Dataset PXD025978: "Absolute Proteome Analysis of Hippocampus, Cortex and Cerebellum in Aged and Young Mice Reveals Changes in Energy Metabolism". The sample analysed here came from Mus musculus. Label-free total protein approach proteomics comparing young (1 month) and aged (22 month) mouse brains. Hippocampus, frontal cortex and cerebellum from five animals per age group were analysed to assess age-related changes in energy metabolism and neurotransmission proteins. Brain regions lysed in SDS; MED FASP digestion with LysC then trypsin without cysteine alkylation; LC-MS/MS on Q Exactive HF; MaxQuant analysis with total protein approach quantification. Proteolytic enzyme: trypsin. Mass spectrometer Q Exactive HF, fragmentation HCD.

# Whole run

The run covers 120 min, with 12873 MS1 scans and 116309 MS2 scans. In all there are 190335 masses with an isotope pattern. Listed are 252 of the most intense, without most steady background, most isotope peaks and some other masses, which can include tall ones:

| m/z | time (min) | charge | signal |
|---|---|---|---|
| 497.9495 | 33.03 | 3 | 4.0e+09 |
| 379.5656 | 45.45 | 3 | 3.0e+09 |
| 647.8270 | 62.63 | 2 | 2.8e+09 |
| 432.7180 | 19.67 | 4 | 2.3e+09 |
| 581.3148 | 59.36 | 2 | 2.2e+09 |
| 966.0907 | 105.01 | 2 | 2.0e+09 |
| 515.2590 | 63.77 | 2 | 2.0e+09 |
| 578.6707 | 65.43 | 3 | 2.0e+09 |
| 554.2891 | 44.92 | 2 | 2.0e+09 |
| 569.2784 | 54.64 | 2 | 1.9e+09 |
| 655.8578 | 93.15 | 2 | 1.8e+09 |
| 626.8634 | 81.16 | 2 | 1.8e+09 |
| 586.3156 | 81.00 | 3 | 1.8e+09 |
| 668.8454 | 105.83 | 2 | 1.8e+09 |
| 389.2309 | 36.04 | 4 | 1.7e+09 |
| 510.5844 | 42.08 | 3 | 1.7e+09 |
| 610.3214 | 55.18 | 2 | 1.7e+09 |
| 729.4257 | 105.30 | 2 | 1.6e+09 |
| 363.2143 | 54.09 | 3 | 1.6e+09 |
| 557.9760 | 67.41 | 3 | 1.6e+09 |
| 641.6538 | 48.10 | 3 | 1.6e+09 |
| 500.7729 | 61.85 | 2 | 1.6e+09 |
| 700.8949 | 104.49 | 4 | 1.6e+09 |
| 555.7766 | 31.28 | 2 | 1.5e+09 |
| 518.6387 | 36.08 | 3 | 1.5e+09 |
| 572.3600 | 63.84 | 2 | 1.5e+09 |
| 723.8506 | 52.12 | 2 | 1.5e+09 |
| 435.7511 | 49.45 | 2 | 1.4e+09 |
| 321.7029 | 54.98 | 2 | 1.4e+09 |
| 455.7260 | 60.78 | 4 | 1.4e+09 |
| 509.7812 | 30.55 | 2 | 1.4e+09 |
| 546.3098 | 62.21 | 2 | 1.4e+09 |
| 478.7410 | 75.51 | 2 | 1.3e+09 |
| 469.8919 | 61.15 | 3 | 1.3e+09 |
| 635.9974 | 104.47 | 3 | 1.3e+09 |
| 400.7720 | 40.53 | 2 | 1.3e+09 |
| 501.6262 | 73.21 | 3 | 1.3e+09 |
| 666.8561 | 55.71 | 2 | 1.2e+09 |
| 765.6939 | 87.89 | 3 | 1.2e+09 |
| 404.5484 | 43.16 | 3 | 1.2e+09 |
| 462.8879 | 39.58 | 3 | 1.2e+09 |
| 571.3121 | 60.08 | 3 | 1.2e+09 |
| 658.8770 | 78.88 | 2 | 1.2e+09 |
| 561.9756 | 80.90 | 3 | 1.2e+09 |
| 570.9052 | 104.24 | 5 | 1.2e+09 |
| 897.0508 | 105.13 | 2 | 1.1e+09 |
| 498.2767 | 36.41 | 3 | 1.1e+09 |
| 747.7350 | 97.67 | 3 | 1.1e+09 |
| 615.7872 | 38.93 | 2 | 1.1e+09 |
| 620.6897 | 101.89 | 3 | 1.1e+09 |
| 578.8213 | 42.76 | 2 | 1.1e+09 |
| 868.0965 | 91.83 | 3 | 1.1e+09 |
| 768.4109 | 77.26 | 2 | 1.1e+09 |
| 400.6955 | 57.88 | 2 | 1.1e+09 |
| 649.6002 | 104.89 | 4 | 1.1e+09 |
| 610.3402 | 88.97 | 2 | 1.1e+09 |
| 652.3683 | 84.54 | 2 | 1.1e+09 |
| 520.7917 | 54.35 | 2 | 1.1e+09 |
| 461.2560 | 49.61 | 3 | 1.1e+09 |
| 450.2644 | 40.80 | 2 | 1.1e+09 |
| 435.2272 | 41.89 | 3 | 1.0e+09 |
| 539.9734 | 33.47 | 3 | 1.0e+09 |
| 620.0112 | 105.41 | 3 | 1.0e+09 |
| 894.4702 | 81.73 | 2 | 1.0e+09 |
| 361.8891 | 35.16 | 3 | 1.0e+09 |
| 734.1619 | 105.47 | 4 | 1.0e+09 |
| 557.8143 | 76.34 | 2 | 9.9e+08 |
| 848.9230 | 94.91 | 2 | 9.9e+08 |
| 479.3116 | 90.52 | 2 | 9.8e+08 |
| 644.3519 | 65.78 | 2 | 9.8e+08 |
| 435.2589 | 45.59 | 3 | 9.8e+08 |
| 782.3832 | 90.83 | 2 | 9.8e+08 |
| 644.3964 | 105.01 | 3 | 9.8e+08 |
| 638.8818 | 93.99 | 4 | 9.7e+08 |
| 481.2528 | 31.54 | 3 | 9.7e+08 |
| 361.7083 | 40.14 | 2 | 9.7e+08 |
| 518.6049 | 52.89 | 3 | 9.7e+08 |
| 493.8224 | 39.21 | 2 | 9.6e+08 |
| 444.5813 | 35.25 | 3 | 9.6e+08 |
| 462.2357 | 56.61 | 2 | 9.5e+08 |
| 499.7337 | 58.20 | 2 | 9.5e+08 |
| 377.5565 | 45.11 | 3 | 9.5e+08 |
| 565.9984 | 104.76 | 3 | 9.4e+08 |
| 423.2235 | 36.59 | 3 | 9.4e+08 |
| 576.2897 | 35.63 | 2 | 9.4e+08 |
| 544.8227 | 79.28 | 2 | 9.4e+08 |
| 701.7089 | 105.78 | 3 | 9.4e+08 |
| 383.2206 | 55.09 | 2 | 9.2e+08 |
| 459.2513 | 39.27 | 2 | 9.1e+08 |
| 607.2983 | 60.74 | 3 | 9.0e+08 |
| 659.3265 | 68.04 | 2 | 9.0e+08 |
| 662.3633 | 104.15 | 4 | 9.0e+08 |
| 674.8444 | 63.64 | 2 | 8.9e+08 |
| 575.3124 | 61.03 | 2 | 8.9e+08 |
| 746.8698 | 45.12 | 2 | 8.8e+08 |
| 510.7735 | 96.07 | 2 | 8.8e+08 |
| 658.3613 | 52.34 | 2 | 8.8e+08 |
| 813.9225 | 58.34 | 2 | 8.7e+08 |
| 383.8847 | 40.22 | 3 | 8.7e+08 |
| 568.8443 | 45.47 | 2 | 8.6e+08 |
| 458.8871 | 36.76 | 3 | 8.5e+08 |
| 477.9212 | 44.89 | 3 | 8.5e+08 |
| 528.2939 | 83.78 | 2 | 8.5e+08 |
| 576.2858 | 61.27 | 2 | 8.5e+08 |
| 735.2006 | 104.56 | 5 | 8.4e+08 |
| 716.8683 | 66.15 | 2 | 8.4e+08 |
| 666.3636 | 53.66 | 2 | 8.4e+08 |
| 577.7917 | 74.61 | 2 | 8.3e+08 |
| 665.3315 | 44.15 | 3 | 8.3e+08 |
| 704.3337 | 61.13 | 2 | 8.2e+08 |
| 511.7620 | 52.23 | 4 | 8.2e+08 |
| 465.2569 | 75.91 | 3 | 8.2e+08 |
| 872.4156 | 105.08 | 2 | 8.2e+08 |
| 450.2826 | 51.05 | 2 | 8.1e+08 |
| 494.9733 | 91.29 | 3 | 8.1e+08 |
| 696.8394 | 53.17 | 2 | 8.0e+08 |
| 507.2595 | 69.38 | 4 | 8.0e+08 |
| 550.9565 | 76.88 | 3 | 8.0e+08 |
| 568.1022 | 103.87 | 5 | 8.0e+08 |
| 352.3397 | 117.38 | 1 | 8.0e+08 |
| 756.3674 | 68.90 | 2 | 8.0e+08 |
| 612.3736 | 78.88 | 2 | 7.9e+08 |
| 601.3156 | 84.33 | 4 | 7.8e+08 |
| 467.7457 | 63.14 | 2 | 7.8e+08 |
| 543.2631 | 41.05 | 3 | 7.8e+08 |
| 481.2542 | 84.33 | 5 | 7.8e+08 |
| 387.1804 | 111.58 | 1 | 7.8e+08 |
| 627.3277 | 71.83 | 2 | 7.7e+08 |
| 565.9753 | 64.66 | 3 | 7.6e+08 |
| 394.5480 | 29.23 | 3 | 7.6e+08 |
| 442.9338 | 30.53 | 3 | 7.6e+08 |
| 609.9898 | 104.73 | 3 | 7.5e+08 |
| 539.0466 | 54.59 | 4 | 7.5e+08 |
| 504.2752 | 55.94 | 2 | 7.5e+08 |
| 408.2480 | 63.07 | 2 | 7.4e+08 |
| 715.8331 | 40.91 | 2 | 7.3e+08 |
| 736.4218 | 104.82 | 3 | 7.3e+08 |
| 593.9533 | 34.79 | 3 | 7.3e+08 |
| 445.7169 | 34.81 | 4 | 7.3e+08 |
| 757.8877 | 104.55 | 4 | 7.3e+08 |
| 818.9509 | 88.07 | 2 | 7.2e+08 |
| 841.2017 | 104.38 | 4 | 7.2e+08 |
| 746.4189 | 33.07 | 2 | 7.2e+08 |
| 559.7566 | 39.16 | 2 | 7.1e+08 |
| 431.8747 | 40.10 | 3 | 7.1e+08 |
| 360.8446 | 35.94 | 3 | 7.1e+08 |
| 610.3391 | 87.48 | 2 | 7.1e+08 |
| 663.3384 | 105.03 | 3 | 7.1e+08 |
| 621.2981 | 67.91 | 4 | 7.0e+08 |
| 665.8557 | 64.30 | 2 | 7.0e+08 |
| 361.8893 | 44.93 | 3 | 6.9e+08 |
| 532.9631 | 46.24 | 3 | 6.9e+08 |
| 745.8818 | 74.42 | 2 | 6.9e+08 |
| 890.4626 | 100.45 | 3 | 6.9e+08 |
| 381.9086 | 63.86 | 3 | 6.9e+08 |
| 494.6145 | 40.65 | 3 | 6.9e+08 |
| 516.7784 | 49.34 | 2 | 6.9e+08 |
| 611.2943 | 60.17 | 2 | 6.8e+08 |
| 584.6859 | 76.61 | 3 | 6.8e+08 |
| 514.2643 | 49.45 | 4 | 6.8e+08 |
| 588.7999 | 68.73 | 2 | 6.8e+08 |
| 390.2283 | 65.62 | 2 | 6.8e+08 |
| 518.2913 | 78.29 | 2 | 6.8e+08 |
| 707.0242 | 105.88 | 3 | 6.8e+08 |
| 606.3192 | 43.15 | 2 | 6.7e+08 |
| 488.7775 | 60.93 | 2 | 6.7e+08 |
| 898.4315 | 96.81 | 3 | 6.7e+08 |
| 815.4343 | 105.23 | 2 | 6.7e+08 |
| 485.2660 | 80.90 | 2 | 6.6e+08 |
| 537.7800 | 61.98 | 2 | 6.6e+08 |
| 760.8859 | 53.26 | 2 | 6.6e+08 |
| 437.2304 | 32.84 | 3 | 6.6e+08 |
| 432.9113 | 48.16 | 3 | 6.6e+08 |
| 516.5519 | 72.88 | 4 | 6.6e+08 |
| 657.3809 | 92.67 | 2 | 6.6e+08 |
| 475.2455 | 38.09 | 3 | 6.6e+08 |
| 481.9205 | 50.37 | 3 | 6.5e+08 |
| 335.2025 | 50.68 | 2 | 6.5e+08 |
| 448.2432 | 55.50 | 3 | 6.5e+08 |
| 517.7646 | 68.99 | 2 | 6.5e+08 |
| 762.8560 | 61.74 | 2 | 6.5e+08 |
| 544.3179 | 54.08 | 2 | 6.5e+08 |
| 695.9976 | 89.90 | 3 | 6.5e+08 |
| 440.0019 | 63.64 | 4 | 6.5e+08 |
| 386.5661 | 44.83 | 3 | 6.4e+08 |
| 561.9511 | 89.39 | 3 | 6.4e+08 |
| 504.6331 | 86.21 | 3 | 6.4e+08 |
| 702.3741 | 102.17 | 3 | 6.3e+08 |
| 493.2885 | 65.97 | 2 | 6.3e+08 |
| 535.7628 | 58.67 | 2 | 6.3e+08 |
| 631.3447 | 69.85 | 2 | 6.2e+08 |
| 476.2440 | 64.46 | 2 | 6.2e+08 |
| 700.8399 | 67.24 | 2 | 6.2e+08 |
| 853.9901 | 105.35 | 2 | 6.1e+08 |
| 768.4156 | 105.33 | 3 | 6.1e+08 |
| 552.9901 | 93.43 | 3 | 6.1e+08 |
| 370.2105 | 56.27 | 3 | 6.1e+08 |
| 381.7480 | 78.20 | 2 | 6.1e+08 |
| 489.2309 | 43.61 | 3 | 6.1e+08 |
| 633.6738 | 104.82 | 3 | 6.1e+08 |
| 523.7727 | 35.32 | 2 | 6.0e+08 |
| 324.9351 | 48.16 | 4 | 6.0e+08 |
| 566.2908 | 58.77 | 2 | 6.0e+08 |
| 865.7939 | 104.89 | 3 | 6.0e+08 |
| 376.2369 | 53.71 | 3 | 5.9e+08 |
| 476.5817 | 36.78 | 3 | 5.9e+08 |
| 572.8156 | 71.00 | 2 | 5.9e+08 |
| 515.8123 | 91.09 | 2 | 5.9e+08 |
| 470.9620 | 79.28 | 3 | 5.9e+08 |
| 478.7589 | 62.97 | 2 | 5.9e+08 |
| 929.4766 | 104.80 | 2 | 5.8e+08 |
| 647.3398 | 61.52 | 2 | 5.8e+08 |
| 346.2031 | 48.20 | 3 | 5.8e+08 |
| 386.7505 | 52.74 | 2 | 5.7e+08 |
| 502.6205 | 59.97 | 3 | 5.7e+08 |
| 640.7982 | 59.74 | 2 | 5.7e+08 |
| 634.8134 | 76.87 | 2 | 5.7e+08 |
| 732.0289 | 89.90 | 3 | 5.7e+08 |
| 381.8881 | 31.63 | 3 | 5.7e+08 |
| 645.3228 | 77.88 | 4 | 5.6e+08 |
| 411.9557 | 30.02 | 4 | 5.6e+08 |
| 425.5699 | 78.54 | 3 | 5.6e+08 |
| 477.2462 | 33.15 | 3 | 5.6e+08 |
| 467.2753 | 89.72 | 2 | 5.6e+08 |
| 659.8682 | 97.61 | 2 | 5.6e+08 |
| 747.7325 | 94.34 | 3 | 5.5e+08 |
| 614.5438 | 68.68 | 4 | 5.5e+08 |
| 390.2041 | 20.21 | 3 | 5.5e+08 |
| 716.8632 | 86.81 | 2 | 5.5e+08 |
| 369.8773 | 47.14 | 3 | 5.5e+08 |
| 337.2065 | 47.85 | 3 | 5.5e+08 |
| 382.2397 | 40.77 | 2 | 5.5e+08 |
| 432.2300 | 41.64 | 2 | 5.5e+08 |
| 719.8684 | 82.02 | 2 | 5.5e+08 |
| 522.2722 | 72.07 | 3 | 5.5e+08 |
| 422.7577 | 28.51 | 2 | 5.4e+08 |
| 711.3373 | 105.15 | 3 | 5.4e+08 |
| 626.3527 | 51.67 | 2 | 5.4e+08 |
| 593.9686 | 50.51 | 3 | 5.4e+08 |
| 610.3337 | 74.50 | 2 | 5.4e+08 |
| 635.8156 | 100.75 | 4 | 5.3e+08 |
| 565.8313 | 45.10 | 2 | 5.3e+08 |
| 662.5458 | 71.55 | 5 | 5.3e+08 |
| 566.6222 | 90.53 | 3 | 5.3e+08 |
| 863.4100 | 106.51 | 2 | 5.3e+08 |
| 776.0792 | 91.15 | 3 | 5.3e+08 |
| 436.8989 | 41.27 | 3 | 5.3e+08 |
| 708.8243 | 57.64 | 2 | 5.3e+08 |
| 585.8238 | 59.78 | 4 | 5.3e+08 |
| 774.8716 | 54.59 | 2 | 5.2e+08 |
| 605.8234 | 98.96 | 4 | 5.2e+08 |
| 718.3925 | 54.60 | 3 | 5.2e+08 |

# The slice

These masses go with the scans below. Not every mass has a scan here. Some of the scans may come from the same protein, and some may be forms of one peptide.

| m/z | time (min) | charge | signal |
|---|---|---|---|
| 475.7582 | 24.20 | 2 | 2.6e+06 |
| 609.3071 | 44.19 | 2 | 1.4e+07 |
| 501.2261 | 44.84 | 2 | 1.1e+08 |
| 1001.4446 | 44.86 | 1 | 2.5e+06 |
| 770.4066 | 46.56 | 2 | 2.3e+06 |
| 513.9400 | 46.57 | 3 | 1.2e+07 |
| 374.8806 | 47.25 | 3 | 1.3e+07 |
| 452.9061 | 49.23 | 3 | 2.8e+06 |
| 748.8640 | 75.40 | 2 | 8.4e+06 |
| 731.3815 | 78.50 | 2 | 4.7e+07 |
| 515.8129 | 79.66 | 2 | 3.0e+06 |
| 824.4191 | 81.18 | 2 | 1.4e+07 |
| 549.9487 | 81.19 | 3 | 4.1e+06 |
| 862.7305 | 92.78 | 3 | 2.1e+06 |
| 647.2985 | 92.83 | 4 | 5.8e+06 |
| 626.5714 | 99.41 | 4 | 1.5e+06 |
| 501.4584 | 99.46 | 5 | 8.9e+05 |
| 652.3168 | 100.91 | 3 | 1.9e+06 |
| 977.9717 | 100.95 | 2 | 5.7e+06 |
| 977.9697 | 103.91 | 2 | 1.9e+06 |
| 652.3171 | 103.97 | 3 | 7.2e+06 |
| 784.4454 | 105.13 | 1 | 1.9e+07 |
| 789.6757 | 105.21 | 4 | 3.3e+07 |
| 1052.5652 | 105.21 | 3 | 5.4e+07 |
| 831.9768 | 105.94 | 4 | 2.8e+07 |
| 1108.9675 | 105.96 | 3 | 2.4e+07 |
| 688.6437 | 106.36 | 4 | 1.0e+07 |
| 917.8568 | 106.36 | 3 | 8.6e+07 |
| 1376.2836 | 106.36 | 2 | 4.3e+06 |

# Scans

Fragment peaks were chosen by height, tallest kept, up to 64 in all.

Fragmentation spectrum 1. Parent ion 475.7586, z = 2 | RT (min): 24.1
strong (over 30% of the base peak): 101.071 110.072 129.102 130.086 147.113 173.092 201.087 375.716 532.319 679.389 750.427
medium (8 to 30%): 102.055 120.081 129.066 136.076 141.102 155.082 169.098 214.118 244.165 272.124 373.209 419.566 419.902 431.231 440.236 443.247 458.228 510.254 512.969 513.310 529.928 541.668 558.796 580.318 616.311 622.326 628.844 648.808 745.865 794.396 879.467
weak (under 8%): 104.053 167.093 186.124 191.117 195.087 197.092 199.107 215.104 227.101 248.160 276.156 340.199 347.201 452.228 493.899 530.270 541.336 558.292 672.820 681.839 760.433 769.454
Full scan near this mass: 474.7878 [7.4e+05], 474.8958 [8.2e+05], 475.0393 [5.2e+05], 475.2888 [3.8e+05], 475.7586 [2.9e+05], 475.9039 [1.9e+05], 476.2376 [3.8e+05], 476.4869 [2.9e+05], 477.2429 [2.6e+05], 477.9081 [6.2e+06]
Interpretation: AEAFARTGK [0.99]
Source protein: Glycerol-3-phosphate dehydrogenase [NAD(+)], cytoplasmic (Gpd1, P13707) (or a close relative)
Peak assignments: immonium E = 102.055, immonium F = 120.081, y1-H2O+ = 129.102, y1-NH3+ = 130.086, y1+ = 147.113, a2+ = 173.092, y2-H2O+ = 186.124, b2+ = 201.087, b3+ = 272.124, y6++ = 340.199, y7++ = 375.716, y8-H2O++ = 431.231, y8++ = 440.236, y5+ = 532.319, y6+ = 679.389, y7+ = 750.427, y8+ = 879.467

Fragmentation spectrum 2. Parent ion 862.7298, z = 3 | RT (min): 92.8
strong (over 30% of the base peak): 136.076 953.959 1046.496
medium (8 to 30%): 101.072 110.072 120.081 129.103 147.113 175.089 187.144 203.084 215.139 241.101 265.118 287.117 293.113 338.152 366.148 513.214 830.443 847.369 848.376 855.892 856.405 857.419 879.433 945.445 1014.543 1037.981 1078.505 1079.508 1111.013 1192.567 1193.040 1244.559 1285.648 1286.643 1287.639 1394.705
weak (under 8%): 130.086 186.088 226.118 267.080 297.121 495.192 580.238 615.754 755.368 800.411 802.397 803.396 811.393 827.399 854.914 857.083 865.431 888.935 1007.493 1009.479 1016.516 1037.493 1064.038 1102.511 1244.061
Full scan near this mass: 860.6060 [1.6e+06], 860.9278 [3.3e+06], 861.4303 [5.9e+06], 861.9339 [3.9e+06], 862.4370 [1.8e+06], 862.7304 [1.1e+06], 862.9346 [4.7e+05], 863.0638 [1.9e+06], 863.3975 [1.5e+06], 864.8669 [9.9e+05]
Interpretation: VCYEGQPVGEFIRCLQNHPEHM [0.90]
Source protein: Glycerol-3-phosphate dehydrogenase [NAD(+)], cytoplasmic (Gpd1, P13707)
Peak assignments: immonium Q = 101.072, immonium H = 110.072, immonium F = 120.081, immonium Y = 136.076, a2+ = 175.089, internal GQ = 186.088, b2+ = 203.084, internal QP = 226.118, internal YE-CO = 265.118, internal CY = 267.080, y2+ = 287.117, internal YE = 293.113, a3+ = 338.152, b3+ = 366.148, b4+ = 495.192, y4+ = 513.214, y13++ = 827.399, y14-NH3++ = 847.369, y14++ = 855.892, y16-NH3++ = 945.445, y16++ = 953.959, y17-NH3++ = 1009.479, b18++ = 1037.493, y18-NH3++ = 1037.981, y18++ = 1046.496, y19-NH3++ = 1102.511, y19++ = 1111.013, y20++ = 1192.567, y21++ = 1244.061, y21++ 13C = 1244.559

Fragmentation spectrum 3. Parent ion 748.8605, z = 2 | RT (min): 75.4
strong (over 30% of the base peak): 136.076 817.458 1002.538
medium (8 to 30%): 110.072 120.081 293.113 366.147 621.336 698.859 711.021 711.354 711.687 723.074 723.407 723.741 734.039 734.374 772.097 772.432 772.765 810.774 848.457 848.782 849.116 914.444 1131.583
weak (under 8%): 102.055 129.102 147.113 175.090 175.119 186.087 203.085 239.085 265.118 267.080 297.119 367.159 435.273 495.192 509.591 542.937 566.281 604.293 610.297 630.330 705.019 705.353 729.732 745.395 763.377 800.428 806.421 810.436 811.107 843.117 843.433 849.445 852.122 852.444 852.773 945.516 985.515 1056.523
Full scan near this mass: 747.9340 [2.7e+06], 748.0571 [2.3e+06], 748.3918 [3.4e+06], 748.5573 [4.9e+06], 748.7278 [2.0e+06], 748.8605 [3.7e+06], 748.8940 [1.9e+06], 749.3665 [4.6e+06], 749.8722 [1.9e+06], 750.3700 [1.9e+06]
Against scan 2, the neutral mass is about 1089.46 Da lighter. The peaks in common include scan 2's b2+, b3+ and b4+.
Interpretation: VCYEGQPVGEFIR [0.90]
Source protein: Glycerol-3-phosphate dehydrogenase [NAD(+)], cytoplasmic (Gpd1, P13707)
Peak assignments: immonium E = 102.055, immonium F = 120.081, immonium Y = 136.076, a2+ = 175.090, y1+ = 175.119, b2+ = 203.085, b3+ = 366.147, y3+ = 435.273, b4+ = 495.192, y5+ = 621.336, y7-NH3+ = 800.428, y7+ = 817.458, y8+ = 945.516, y9-NH3+ = 985.515, y9+ = 1002.538, y10+ = 1131.583

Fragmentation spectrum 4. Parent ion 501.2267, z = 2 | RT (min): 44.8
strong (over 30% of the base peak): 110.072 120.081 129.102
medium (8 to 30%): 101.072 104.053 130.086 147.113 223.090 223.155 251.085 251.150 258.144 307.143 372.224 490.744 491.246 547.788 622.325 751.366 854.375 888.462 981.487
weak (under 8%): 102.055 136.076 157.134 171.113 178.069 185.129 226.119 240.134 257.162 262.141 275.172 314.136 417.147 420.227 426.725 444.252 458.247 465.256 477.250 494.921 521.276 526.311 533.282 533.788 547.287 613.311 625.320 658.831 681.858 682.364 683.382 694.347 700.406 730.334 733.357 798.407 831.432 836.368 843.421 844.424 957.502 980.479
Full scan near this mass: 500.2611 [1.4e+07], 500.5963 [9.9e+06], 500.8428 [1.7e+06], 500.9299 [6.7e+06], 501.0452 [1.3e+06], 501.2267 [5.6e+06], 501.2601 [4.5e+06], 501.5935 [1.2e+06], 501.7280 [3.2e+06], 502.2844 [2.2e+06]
Interpretation: FCETTIGCK [0.99]
Source protein: Glycerol-3-phosphate dehydrogenase [NAD(+)], cytoplasmic (Gpd1, P13707)
Peak assignments: immonium E = 102.055, immonium F = 120.081, y1-H2O+ = 129.102, y1-NH3+ = 130.086, y1+ = 147.113, internal IG = 171.113, a2+ = 223.090, b2+ = 251.085, y3+ = 307.143, y4+ = 420.227, y5+ = 521.276, y6+ = 622.325, y7-H2O+ = 733.357, y7+ = 751.366, y8-H2O+ = 836.368, y8+ = 854.375

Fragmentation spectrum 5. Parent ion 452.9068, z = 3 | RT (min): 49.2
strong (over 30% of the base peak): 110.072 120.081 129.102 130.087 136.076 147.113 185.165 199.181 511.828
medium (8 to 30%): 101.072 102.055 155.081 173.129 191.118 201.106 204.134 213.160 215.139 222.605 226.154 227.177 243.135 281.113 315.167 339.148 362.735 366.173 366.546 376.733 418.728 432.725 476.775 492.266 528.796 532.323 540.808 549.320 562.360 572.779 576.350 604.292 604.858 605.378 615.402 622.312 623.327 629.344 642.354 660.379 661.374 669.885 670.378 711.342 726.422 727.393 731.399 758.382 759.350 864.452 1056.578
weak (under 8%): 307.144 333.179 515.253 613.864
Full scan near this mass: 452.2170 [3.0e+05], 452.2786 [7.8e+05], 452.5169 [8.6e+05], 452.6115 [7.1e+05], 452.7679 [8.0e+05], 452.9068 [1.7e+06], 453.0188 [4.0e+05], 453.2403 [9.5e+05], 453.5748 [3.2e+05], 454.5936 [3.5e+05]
Interpretation: IVGSNAGRLAHFD [0.60]
Source protein: Glycerol-3-phosphate dehydrogenase [NAD(+)], cytoplasmic (Gpd1, P13707), if the peptide is right
Peak assignments: immonium H = 110.072, immonium F = 120.081, a2+ = 185.165, b2+ = 213.160, y2+ = 281.113, y11++ = 572.779, y12++ = 622.312

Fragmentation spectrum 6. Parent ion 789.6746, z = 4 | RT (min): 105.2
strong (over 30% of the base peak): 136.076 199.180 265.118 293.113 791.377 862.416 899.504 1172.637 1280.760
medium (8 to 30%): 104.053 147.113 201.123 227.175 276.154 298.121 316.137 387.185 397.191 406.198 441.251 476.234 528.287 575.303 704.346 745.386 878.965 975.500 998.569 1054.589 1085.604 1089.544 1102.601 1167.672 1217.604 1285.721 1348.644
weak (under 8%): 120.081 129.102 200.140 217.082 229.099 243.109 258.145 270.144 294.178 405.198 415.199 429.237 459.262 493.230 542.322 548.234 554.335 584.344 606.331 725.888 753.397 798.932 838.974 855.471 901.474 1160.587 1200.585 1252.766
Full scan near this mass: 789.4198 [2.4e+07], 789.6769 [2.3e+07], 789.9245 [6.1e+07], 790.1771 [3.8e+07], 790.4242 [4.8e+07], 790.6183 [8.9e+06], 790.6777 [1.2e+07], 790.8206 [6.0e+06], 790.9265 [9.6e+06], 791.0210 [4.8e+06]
Interpretation: LISEVIGERLGIPMSVLMGANIASEVAEEK [0.99]
Source protein: Glycerol-3-phosphate dehydrogenase [NAD(+)], cytoplasmic (Gpd1, P13707)
Peak assignments: immonium M = 104.053, y1-H2O+ = 129.102, y1+ = 147.113, a2+ = 199.180, internal IS = 201.123, internal SE = 217.082, b2+ = 227.175, internal PM = 229.099, internal GAN = 243.109, y2-H2O+ = 258.145, y2+ = 276.154, y3-H2O+ = 387.185, y3+ = 405.198, internal PMSV = 415.199, internal ISEV = 429.237, y4+ = 476.234, internal PMSVL = 528.287, b5+ = 542.322, y5+ = 575.303, b11++ = 584.344, y6+ = 704.346, y7+ = 791.377, b16-H2O++ = 838.974, y8+ = 862.416, y9+ = 975.500, y10+ = 1089.544, y11+ = 1160.587, b11+ = 1167.672, y12-NH3+ = 1200.585, y12+ = 1217.604, a12+ = 1252.766, b12+ = 1280.760, y13+ = 1348.644

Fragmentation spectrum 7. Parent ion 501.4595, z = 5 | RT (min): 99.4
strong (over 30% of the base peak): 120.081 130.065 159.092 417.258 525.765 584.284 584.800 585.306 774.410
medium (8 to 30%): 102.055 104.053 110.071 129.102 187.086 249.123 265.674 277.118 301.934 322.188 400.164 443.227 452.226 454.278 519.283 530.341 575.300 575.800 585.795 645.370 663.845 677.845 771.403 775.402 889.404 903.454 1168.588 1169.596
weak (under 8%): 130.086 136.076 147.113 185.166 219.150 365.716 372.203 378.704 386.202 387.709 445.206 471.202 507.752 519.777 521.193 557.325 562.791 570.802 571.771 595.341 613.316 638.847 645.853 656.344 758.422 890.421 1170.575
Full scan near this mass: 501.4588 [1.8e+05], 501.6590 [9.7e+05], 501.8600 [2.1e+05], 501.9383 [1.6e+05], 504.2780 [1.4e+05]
Interpretation: LAHFDPRVTMWVFEEDIGGRK [0.99]
Source protein: Glycerol-3-phosphate dehydrogenase [NAD(+)], cytoplasmic (Gpd1, P13707)
Peak assignments: immonium E = 102.055, immonium M = 104.053, immonium H = 110.071, immonium F = 120.081, y1-H2O+ = 129.102, y1-NH3+ = 130.086, y1+ = 147.113, immonium W = 159.092, internal FE-CO = 249.123, y5++ = 265.674, internal FE = 277.118, b3+ = 322.188, y7-H2O++ = 378.704, y7++ = 387.709, internal HFD = 400.164, y4+ = 417.258, y8-H2O++ = 443.227, y8++ = 452.226, internal PRVT = 454.278, internal AHFD = 471.202, b9++ = 519.283, y9++ = 525.765, y5+ = 530.341, y10++ = 575.300, b10-H2O++ = 575.800, b5+ = 584.284, b10++ = 584.800, y6+ = 645.370, b11++ = 677.845, internal PRVTMW = 771.403, y7+ = 774.410, y8+ = 903.454, b10+ = 1168.588, b10+ 13C = 1169.596, b20-NH3++ = 1170.575

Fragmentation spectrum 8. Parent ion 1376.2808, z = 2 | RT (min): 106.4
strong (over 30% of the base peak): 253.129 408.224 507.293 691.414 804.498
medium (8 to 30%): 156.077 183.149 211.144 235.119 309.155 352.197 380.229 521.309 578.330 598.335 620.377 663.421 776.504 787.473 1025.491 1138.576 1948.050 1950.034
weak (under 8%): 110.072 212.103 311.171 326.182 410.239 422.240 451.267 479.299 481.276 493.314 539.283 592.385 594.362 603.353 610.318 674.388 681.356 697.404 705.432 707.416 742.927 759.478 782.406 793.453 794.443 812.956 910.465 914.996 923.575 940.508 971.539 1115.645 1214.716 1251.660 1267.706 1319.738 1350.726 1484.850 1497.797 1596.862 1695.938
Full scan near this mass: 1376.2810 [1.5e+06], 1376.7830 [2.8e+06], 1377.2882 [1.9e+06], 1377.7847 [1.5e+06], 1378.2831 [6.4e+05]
Interpretation: LPPNVVAIPDVVQAATGADILVFVVPH [0.99]
Source protein: Glycerol-3-phosphate dehydrogenase [NAD(+)], cytoplasmic (Gpd1, P13707)
Peak assignments: immonium H = 110.072, y1+ = 156.077, a2+ = 183.149, b2+ = 211.144, internal PN = 212.103, y2-H2O+ = 235.119, y2+ = 253.129, internal PPN = 309.155, internal PNV = 311.171, y3+ = 352.197, internal PPNV = 408.224, internal PNVV = 410.239, b4+ = 422.240, y4+ = 451.267, internal PNVVA = 481.276, a5+ = 493.314, internal PPNVV = 507.293, b5+ = 521.309, internal PDVVQ = 539.283, internal PPNVVA = 578.330, a6+ = 592.385, internal PNVVAI = 594.362, y5+ = 598.335, b6-NH3+ = 603.353, internal PDVVQA = 610.318, b6+ = 620.377, a7+ = 663.421, b7-NH3+ = 674.388, b7+ = 691.414, y6+ = 697.404, a8+ = 776.504, b8-NH3+ = 787.473, b8+ = 804.498, y8+ = 923.575, b11+ = 1115.645, b12+ = 1214.716, y12+ = 1267.706, y26++ = 1319.738, b15+ = 1484.850, b18-H2O+ = 1695.938, y19+ = 1948.050

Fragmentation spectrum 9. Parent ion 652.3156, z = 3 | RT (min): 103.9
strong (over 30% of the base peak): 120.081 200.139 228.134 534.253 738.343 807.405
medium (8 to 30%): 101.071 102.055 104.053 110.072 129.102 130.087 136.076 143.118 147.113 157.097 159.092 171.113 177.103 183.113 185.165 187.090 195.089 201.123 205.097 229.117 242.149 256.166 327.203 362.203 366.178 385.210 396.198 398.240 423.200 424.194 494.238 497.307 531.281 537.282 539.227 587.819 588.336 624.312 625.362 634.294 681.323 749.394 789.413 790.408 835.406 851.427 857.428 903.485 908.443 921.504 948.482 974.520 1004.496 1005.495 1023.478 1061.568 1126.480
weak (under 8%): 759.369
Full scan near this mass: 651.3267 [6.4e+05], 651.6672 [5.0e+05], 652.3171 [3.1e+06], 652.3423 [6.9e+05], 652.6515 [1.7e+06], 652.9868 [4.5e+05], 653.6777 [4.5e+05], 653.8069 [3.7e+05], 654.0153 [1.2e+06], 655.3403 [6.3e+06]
Interpretation: NIVAVGAGFCDGLGFGDNTK [0.99]
Source protein: Glycerol-3-phosphate dehydrogenase [NAD(+)], cytoplasmic (Gpd1, P13707)
Peak assignments: immonium F = 120.081, y1-H2O+ = 129.102, y1-NH3+ = 130.087, internal VA-CO = 143.118, y1+ = 147.113, internal VG = 157.097, internal VA = 171.113, internal GF-CO = 177.103, a2+ = 200.139, internal GF = 205.097, b2+ = 228.134, b3+ = 327.203, y3+ = 362.203, b4+ = 398.240, b5+ = 497.307, y5+ = 534.253, b7+ = 625.362, y6+ = 681.323, y7+ = 738.343, y8+ = 851.427, y9+ = 908.443, y10+ = 1023.478, y11+ = 1126.480

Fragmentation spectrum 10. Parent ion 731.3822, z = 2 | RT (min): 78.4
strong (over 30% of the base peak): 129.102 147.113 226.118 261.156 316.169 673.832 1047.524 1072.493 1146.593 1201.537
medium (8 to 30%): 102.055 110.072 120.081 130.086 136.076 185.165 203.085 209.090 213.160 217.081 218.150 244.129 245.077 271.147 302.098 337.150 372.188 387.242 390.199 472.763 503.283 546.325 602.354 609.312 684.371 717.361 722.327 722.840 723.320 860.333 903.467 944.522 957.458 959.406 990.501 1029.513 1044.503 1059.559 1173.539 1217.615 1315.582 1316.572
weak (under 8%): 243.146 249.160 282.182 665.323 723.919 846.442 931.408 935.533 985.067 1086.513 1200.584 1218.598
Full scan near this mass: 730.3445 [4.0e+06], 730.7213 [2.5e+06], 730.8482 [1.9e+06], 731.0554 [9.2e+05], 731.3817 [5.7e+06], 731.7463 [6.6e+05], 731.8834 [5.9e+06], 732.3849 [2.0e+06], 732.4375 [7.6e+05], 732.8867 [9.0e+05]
Interpretation: VCIVGSGNWGSAIAK [0.99]
Source protein: Glycerol-3-phosphate dehydrogenase [NAD(+)], cytoplasmic (Gpd1, P13707)
Peak assignments: y1-H2O+ = 129.102, y1-NH3+ = 130.086, y1+ = 147.113, b2+ = 203.085, y2+ = 218.150, internal VGS-H2O = 226.118, internal VGS = 244.129, b3+ = 316.169, y6+ = 546.325, y8+ = 846.442, y9+ = 903.467, y10+ = 990.501, y11-H2O+ = 1029.513, y11+ = 1047.524, y12+ = 1146.593

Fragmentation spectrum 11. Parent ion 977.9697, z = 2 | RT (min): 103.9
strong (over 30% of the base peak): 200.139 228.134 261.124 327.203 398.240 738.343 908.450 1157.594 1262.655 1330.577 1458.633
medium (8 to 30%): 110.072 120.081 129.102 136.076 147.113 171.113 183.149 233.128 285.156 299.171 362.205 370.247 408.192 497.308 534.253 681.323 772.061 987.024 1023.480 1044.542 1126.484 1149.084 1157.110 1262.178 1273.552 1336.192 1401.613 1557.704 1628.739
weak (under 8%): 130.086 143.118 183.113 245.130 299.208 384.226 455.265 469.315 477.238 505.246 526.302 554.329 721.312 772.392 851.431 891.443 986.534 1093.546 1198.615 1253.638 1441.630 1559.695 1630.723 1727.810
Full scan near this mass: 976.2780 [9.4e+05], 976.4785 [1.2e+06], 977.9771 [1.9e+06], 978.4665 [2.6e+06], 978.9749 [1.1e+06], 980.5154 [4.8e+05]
Same neutral mass as scan 9, at another charge and at about the same time. Recurring here: scan 9's y3+, y5+, y6+, y7+, y8+, y9+, y10+ and y11+.
Interpretation: NIVAVGAGFCDGLGFGDNTK [0.99]
Source protein: Glycerol-3-phosphate dehydrogenase [NAD(+)], cytoplasmic (Gpd1, P13707)
Peak assignments: immonium F = 120.081, y1-H2O+ = 129.102, y1-NH3+ = 130.086, internal VA-CO = 143.118, y1+ = 147.113, internal VA = 171.113, a2+ = 200.139, b2+ = 228.134, internal VGAG = 285.156, internal AVGA = 299.171, a3+ = 299.208, b3+ = 327.203, y3+ = 362.205, a4+ = 370.247, b4+ = 398.240, a5+ = 469.315, b5+ = 497.308, y5+ = 534.253, b6+ = 554.329, y6+ = 681.323, y7-NH3+ = 721.312, y7+ = 738.343, y8+ = 851.431, y9+ = 908.450, y10+ = 1023.480, y11+ = 1126.484, y12+ = 1273.552, y13+ = 1330.577, y14+ = 1401.613, y15+ = 1458.633, y16+ = 1557.704, y17+ = 1628.739, y18+ = 1727.810

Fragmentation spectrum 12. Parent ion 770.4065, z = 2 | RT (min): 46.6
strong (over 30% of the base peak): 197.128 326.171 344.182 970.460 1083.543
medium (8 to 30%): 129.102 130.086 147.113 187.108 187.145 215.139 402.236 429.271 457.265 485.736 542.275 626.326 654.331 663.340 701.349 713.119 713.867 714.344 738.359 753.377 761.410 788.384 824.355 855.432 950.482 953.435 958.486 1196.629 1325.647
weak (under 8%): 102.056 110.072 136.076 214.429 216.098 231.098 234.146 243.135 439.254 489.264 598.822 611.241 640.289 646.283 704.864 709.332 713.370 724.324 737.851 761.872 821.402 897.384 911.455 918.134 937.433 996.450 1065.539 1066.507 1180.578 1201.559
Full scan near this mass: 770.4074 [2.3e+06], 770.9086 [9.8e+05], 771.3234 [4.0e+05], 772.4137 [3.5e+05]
Interpretation: LTEIIN(deam)TQHENVK [0.98]
Source protein: Glycerol-3-phosphate dehydrogenase [NAD(+)], cytoplasmic (Gpd1, P13707)
Peak assignments: immonium E = 102.056, immonium H = 110.072, y1-H2O+ = 129.102, y1-NH3+ = 130.086, y1+ = 147.113, a2+ = 187.145, b2-H2O+ = 197.128, b2+ = 215.139, internal TE = 231.098, internal EI = 243.135, b3-H2O+ = 326.171, b3+ = 344.182, a4+ = 429.271, b4-H2O+ = 439.254, b4+ = 457.265, y8++ = 485.736, y4+ = 489.264, y9++ = 542.275, y10++ = 598.822, y5+ = 626.326, y11-H2O++ = 654.331, y11++ = 663.340, y12-H2O++ = 704.864, y12++ = 713.867, y7+ = 855.432, y8-NH3+ = 953.435, y8+ = 970.460, y9-H2O+ = 1065.539, y9+ = 1083.543, b10+ = 1180.578, y10+ = 1196.629

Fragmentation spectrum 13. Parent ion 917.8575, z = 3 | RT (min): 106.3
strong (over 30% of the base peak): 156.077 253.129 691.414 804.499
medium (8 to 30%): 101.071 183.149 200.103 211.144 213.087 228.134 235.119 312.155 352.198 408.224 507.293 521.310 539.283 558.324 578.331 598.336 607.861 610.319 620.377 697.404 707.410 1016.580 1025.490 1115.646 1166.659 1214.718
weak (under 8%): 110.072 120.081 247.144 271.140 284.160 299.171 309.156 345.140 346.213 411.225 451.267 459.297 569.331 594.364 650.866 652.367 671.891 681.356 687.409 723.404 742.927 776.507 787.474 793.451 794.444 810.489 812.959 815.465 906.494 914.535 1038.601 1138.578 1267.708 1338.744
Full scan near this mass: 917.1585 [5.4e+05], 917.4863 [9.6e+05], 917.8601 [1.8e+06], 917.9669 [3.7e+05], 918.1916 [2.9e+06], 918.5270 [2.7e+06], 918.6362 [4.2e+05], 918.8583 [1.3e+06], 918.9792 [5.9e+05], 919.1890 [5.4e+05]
The same neutral mass as scan 8, in a different charge state and at about the same time. Shared peaks include that scan's b12+, y1+, y2+, y3+, y4+, y5+, y6+ and y12+.
Interpretation: LPPNVVAIPDVVQAATGADILVFVVPH [0.98]
Source protein: Glycerol-3-phosphate dehydrogenase [NAD(+)], cytoplasmic (Gpd1, P13707)
Peak assignments: immonium Q = 101.071, immonium H = 110.072, immonium F = 120.081, y1+ = 156.077, a2+ = 183.149, internal QA = 200.103, b2+ = 211.144, internal PD = 213.087, internal VQ = 228.134, y2-H2O+ = 235.119, internal VF = 247.144, y2+ = 253.129, internal QAA = 271.140, internal VQA = 299.171, internal PPN = 309.156, internal PDV = 312.155, internal TGAD = 345.140, internal VFV = 346.213, y3+ = 352.198, internal PPNV = 408.224, internal PDVV = 411.225, y4+ = 451.267, internal LVFV = 459.297, internal PPNVV = 507.293, b5+ = 521.310, internal PDVVQ = 539.283, internal PPNVVA = 578.331, internal PNVVAI = 594.364, y5+ = 598.336, internal PDVVQA = 610.319, b6+ = 620.377, b7+ = 691.414, y6+ = 697.404, a8+ = 776.507, b8-NH3+ = 787.474, b8+ = 804.499, y7+ = 810.489, b10+ = 1016.580, y9+ = 1038.601, b11+ = 1115.646, y11+ = 1166.659, b12+ = 1214.718, y12+ = 1267.708, y13+ = 1338.744

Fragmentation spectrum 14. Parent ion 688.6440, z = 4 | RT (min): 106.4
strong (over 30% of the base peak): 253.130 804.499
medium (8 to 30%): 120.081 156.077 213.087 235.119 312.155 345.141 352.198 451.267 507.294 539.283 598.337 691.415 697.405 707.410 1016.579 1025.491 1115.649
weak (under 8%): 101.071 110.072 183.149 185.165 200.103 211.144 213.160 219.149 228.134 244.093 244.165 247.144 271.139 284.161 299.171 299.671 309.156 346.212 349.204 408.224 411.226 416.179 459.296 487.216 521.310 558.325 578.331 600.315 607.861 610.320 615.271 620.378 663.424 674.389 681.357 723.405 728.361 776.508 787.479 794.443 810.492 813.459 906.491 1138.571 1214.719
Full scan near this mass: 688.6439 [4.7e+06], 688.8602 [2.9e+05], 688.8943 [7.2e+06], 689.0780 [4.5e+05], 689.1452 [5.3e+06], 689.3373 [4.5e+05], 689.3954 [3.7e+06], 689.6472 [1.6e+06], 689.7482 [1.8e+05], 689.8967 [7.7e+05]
Same neutral mass as scan 8, at another charge and at about the same time. Recurring here: scan 8's b11+, b12+, y1+, y2+, y3+, y4+, y5+ and y6+.
Interpretation: LPPNVVAIPDVVQAATGADILVFVVPH [0.99]
Source protein: Glycerol-3-phosphate dehydrogenase [NAD(+)], cytoplasmic (Gpd1, P13707)
Peak assignments: immonium Q = 101.071, immonium H = 110.072, immonium F = 120.081, y1+ = 156.077, a2+ = 183.149, internal LV-CO = 185.165, internal QA = 200.103, b2+ = 211.144, internal PD = 213.087, internal LV = 213.160, internal VF-CO = 219.149, internal VQ = 228.134, y2-H2O+ = 235.119, internal GAD = 244.093, internal VF = 247.144, y2+ = 253.130, internal QAA = 271.139, internal VQA = 299.171, y5++ = 299.671, internal PPN = 309.156, internal PDV = 312.155, internal TGAD = 345.141, internal VFV = 346.212, y6++ = 349.204, y3+ = 352.198, internal PPNV = 408.224, internal PDVV = 411.226, y4+ = 451.267, internal LVFV = 459.296, internal PPNVV = 507.294, b5+ = 521.310, internal PDVVQ = 539.283, internal PPNVVA = 578.331, y5+ = 598.337, internal PDVVQA = 610.320, b6+ = 620.378, a7+ = 663.424, b7-NH3+ = 674.389, b7+ = 691.415, y6+ = 697.405, a8+ = 776.508, b8-NH3+ = 787.479, b8+ = 804.499, y7+ = 810.492, b10+ = 1016.579, b11+ = 1115.649, b12+ = 1214.719

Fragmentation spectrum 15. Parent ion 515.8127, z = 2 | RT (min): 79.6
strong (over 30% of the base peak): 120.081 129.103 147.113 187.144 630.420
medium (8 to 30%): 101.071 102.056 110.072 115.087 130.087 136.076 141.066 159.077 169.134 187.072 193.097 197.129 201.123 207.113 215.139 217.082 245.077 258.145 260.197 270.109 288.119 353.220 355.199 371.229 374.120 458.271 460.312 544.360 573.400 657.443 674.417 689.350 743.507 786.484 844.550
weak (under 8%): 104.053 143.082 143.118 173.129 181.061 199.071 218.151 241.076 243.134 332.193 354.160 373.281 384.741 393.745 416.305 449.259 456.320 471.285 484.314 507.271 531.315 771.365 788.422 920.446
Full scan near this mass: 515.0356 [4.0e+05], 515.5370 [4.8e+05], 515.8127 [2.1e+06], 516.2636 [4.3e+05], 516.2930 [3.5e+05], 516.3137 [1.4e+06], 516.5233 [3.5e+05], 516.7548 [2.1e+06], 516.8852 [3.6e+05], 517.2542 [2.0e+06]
Interpretation: AN(deam)TIGISLIK [0.98]
Source protein: Glycerol-3-phosphate dehydrogenase [NAD(+)], cytoplasmic (Gpd1, P13707)
Peak assignments: y1-H2O+ = 129.103, y1-NH3+ = 130.087, y1+ = 147.113, a2+ = 159.077, b2+ = 187.072, internal GIS = 258.145, y2+ = 260.197, b3-H2O+ = 270.109, b3+ = 288.119, internal IGIS = 371.229, y3+ = 373.281, y4+ = 460.312, y9-H2O++ = 471.285, y5+ = 573.400, y6+ = 630.420, y7+ = 743.507, y8+ = 844.550

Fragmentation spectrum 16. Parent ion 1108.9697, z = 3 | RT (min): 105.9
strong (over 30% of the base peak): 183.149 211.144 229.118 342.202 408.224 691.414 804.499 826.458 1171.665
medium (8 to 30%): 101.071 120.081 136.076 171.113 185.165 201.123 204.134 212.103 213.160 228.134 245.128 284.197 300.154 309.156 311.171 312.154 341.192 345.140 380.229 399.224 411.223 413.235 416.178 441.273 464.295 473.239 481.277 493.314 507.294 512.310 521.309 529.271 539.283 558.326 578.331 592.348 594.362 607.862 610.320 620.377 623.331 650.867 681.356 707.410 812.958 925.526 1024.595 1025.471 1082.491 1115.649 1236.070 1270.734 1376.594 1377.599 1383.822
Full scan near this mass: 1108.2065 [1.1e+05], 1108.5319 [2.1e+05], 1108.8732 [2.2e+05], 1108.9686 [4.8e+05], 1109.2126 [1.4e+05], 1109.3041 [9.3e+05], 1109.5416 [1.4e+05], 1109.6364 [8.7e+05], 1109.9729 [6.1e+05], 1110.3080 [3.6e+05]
Against scan 13, the neutral mass is about 573.34 Da heavier. Shared peaks include scan 13's b2+, b5+, b6+, b7+, b8+ and b11+. Shifted by that mass: scan 13's y2+ to 826.458 (y7+ here), y3+ to 925.526 (y8+ here), y4+ to 1024.595 (y9+ here), y5+ to 1171.665 (y10+ here), y6+ to 1270.734 (y11+ here).
Interpretation: LPPNVVAIPDVVQAATGADILVFVVPHQFIGK [0.90]
Source protein: Glycerol-3-phosphate dehydrogenase [NAD(+)], cytoplasmic (Gpd1, P13707)
Peak assignments: immonium Q = 101.071, immonium F = 120.081, internal VA = 171.113, a2+ = 183.149, internal LV-CO = 185.165, internal DI-CO = 201.123, y2+ = 204.134, b2+ = 211.144, internal PN = 212.103, internal LV = 213.160, internal VQ = 228.134, internal DI = 229.118, internal VAI = 284.197, internal ADI = 300.154, internal PPN = 309.156, internal PNV = 311.171, internal PDV = 312.154, internal DIL = 342.202, internal TGAD = 345.140, internal PPNV = 408.224, internal PDVV = 411.223, internal DILV = 441.273, internal PNVVA = 481.277, a5+ = 493.314, internal PPNVV = 507.294, b5+ = 521.309, internal PDVVQ = 539.283, internal PPNVVA = 578.331, y5+ = 592.348, internal PNVVAI = 594.362, internal PDVVQA = 610.320, b6+ = 620.377, internal PHQFI = 623.331, b7+ = 691.414, b8+ = 804.499, y7+ = 826.458, y8+ = 925.526, y9+ = 1024.595, b11+ = 1115.649, y10+ = 1171.665, y11+ = 1270.734, y12+ = 1383.822

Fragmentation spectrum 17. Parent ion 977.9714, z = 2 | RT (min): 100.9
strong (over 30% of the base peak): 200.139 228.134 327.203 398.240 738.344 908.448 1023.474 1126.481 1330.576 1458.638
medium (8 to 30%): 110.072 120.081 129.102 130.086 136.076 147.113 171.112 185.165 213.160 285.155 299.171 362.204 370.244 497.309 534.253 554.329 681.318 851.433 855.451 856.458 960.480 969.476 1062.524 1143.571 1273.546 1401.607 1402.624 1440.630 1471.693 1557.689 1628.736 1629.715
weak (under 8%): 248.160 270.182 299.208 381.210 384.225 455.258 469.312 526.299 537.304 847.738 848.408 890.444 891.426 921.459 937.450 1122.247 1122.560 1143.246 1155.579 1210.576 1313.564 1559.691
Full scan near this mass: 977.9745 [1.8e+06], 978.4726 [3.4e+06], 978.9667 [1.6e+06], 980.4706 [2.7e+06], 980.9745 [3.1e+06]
The same neutral mass as scan 9, in a different charge state, but 3 min earlier. The peaks in common include that scan's y3+, y5+, y6+, y7+, y8+, y9+, y10+ and y11+.
Interpretation: NIVAVGAGFCDGLGFGDNTK [0.99]
Source protein: Glycerol-3-phosphate dehydrogenase [NAD(+)], cytoplasmic (Gpd1, P13707)
Peak assignments: immonium F = 120.081, y1-H2O+ = 129.102, y1-NH3+ = 130.086, y1+ = 147.113, internal VA = 171.112, internal IV-CO = 185.165, a2+ = 200.139, internal IV = 213.160, b2+ = 228.134, y2+ = 248.160, internal VAV = 270.182, internal VGAG = 285.155, internal AVGA = 299.171, a3+ = 299.208, b3+ = 327.203, y3+ = 362.204, a4+ = 370.244, b4-NH3+ = 381.210, b4+ = 398.240, a5+ = 469.312, b5+ = 497.309, y5+ = 534.253, b6-NH3+ = 537.304, b6+ = 554.329, y6+ = 681.318, y7+ = 738.344, y8+ = 851.433, y9-H2O+ = 890.444, y9-NH3+ = 891.426, y9+ = 908.448, y10+ = 1023.474, y11+ = 1126.481, y12+ = 1273.546, y13+ = 1330.576, y14+ = 1401.607, y15-H2O+ = 1440.630, y15+ = 1458.638, y16+ = 1557.689, y17+ = 1628.736

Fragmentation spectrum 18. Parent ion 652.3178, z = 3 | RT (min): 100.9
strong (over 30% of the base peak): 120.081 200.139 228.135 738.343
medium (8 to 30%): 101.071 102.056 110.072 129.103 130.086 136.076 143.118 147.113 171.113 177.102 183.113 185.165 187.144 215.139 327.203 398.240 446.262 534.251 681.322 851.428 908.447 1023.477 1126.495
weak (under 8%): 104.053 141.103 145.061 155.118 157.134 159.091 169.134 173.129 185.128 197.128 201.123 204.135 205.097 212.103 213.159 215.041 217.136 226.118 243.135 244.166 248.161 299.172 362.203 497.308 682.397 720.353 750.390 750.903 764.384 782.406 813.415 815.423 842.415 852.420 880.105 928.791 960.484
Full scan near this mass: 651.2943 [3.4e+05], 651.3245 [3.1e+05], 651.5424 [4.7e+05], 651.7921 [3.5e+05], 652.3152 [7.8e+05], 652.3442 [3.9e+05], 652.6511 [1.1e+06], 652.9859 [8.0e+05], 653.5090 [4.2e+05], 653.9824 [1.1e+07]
The same neutral mass as scan 17, in a different charge state and at about the same time. The peaks in common include that scan's y2+, y3+, y5+, y6+, y7+, y8+, y9+ and y10+.
Interpretation: NIVAVGAGFCDGLGFGDNTK [0.99]
Source protein: Glycerol-3-phosphate dehydrogenase [NAD(+)], cytoplasmic (Gpd1, P13707)
Peak assignments: immonium F = 120.081, y1-H2O+ = 129.103, y1-NH3+ = 130.086, internal VA-CO = 143.118, y1+ = 147.113, internal VA = 171.113, internal GF-CO = 177.102, internal IV-CO = 185.165, a2+ = 200.139, internal GF = 205.097, internal IV = 213.159, b2+ = 228.135, y2+ = 248.161, internal AVGA = 299.172, b3+ = 327.203, y3+ = 362.203, b4+ = 398.240, b5+ = 497.308, y5+ = 534.251, y6+ = 681.322, y7+ = 738.343, y8+ = 851.428, y9+ = 908.447, y10+ = 1023.477

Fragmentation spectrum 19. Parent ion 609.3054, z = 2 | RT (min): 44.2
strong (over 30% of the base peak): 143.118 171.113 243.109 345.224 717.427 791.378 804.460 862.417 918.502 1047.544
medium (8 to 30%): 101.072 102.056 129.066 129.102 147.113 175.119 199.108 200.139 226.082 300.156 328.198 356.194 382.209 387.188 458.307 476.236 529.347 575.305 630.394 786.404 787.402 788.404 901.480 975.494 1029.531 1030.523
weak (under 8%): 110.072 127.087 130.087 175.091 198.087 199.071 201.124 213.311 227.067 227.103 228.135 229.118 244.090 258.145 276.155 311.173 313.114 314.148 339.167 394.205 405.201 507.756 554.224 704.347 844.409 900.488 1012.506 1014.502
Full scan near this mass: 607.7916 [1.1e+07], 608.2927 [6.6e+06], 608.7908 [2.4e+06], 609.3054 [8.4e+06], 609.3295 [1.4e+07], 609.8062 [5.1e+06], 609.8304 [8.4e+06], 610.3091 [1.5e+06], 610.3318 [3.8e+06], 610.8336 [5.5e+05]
Against scan 6, the neutral mass is about 1938.07 Da lighter. The peaks in common include scan 6's y2+, y3+, y4+, y5+, y6+, y7+, y8+ and y9+.
Interpretation: GANIASEVAEEK [0.99]
Source protein: Glycerol-3-phosphate dehydrogenase [NAD(+)], cytoplasmic (Gpd1, P13707)
Peak assignments: a2+ = 101.072, immonium E = 102.056, b2+ = 129.066, y1-H2O+ = 129.102, y1-NH3+ = 130.087, y1+ = 147.113, b3-NH3+ = 226.082, b3+ = 243.109, y2-H2O+ = 258.145, y2+ = 276.155, internal EVA = 300.156, a4+ = 328.198, b4-NH3+ = 339.167, b4+ = 356.194, y3-H2O+ = 387.188, y3+ = 405.201, y4+ = 476.236, y5+ = 575.305, y6+ = 704.347, y7+ = 791.378, y8-H2O+ = 844.409, y8+ = 862.417, y9+ = 975.494

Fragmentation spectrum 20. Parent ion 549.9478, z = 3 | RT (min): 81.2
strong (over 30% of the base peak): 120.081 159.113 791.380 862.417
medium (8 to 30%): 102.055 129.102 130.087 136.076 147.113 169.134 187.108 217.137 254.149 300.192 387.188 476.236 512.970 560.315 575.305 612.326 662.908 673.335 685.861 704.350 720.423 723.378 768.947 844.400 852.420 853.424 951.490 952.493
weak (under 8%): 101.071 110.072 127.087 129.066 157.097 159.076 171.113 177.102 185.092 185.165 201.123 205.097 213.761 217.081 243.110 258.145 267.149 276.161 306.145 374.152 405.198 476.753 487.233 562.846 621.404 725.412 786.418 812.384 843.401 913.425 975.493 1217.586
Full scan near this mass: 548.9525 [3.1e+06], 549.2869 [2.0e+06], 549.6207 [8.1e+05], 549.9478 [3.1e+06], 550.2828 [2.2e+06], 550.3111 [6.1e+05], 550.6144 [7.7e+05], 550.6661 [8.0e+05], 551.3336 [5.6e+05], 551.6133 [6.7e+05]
Relative to scan 19, the neutral mass is about 430.23 Da heavier. The peaks in common include that scan's y1+, y3+, y4+, y5+, y6+, y7+, y8+ and y9+. Shifted by that mass: scan 19's b3+ to 673.335 (b7+ here), b4+ to 786.418 (b8+ here).
Interpretation: SVLMGANIASEVAEEK [0.99]
Source protein: Glycerol-3-phosphate dehydrogenase [NAD(+)], cytoplasmic (Gpd1, P13707)
Peak assignments: immonium E = 102.055, y1-H2O+ = 129.102, y1-NH3+ = 130.087, y1+ = 147.113, a2+ = 159.113, b2+ = 187.108, internal GAN = 243.110, y2-H2O+ = 258.145, b3+ = 300.192, internal MGAN = 374.152, y3-H2O+ = 387.188, y3+ = 405.198, y4+ = 476.236, y5+ = 575.305, b7+ = 673.335, y6+ = 704.350, b8+ = 786.418, y7+ = 791.380, y8-H2O+ = 844.400, y8+ = 862.417, y9+ = 975.493

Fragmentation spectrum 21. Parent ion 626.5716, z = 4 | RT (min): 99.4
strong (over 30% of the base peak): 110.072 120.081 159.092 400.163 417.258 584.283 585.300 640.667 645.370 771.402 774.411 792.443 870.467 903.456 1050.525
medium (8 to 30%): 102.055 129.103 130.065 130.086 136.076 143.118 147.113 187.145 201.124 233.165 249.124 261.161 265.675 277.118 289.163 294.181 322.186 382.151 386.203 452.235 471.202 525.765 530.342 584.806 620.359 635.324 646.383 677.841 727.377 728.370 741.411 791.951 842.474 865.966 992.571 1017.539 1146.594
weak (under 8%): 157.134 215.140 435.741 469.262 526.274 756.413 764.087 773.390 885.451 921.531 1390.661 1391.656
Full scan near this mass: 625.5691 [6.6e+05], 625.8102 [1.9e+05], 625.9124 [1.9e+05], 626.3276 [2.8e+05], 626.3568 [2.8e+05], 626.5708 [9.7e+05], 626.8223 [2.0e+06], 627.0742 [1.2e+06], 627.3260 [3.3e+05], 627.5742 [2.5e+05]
Same neutral mass as scan 7, at another charge and at about the same time. The peaks in common include scan 7's y4+, y5+, y5++, y6+, y7+, y8+, y8++ and y9++.
Interpretation: LAHFDPRVTMWVFEEDIGGRK [0.99]
Source protein: Glycerol-3-phosphate dehydrogenase [NAD(+)], cytoplasmic (Gpd1, P13707)
Peak assignments: immonium E = 102.055, immonium H = 110.072, immonium F = 120.081, y1-H2O+ = 129.103, y1-NH3+ = 130.086, y1+ = 147.113, a2+ = 157.134, immonium W = 159.092, internal VT = 201.124, internal FE-CO = 249.124, y5++ = 265.675, internal FE = 277.118, b3+ = 322.186, internal HFD = 400.163, y4+ = 417.258, y8++ = 452.235, b4+ = 469.262, internal AHFD = 471.202, y9++ = 525.765, y5+ = 530.342, b5+ = 584.283, b10++ = 584.806, y16+++ = 640.667, y6+ = 645.370, b11++ = 677.841, b12++ = 727.377, internal PRVTMW = 771.402, y7+ = 774.411, y8-H2O+ = 885.451, y8+ = 903.456, y9+ = 1050.525

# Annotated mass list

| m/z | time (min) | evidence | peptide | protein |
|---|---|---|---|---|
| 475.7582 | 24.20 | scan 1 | AEAFARTGK | Gpd1 (or a close relative) |
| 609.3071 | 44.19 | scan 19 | GANIASEVAEEK | Gpd1 |
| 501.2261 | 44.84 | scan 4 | FCETTIGCK | Gpd1 |
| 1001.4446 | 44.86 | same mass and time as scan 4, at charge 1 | FCETTIGCK | Gpd1 |
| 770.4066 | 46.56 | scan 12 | LTEIIN(deam)TQHENVK | Gpd1 |
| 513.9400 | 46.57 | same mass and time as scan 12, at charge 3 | LTEIIN(deam)TQHENVK | Gpd1 |
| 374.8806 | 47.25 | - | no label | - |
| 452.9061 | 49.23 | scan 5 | IVGSNAGRLAHFD (uncertain) | Gpd1, if the peptide is right |
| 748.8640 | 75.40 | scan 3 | VCYEGQPVGEFIR | Gpd1 |
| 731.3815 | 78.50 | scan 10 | VCIVGSGNWGSAIAK | Gpd1 |
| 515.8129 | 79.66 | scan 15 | AN(deam)TIGISLIK | Gpd1 |
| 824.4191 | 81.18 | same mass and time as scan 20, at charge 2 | SVLMGANIASEVAEEK | Gpd1 |
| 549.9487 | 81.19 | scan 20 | SVLMGANIASEVAEEK | Gpd1 |
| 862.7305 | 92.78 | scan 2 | VCYEGQPVGEFIRCLQNHPEHM | Gpd1 |
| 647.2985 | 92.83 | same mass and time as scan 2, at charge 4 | VCYEGQPVGEFIRCLQNHPEHM | Gpd1 |
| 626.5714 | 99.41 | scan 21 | LAHFDPRVTMWVFEEDIGGRK | Gpd1 |
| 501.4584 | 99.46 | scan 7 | LAHFDPRVTMWVFEEDIGGRK | Gpd1 |
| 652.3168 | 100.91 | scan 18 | NIVAVGAGFCDGLGFGDNTK | Gpd1 |
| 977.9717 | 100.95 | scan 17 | NIVAVGAGFCDGLGFGDNTK | Gpd1 |
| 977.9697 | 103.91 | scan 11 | NIVAVGAGFCDGLGFGDNTK | Gpd1 |
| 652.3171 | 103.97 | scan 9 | NIVAVGAGFCDGLGFGDNTK | Gpd1 |
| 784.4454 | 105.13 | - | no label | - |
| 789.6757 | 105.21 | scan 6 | LISEVIGERLGIPMSVLMGANIASEVAEEK | Gpd1 |
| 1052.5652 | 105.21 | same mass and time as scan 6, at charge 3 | LISEVIGERLGIPMSVLMGANIASEVAEEK | Gpd1 |
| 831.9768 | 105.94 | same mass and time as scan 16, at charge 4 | LPPNVVAIPDVVQAATGADILVFVVPHQFIGK | Gpd1 |
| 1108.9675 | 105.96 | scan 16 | LPPNVVAIPDVVQAATGADILVFVVPHQFIGK | Gpd1 |
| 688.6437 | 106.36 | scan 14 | LPPNVVAIPDVVQAATGADILVFVVPH | Gpd1 |
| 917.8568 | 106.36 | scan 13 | LPPNVVAIPDVVQAATGADILVFVVPH | Gpd1 |
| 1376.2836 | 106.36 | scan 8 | LPPNVVAIPDVVQAATGADILVFVVPH | Gpd1 |

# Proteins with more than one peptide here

- Scans 1, 2, 3, 4, 6, 7, 8, 9, 10, 11, 12, 13, 14, 15, 16, 17, 18, 19, 20 and 21: 14 peptides of Glycerol-3-phosphate dehydrogenase [NAD(+)], cytoplasmic (Gpd1, P13707). These scans cover residues 6-20, 29-62, 69-100, 111-120, 131-169, 205-224, 274-282 and 328-349 of its 349 residues. 1 of the peptides could also come from a close relative. Scan 5 may belong here too.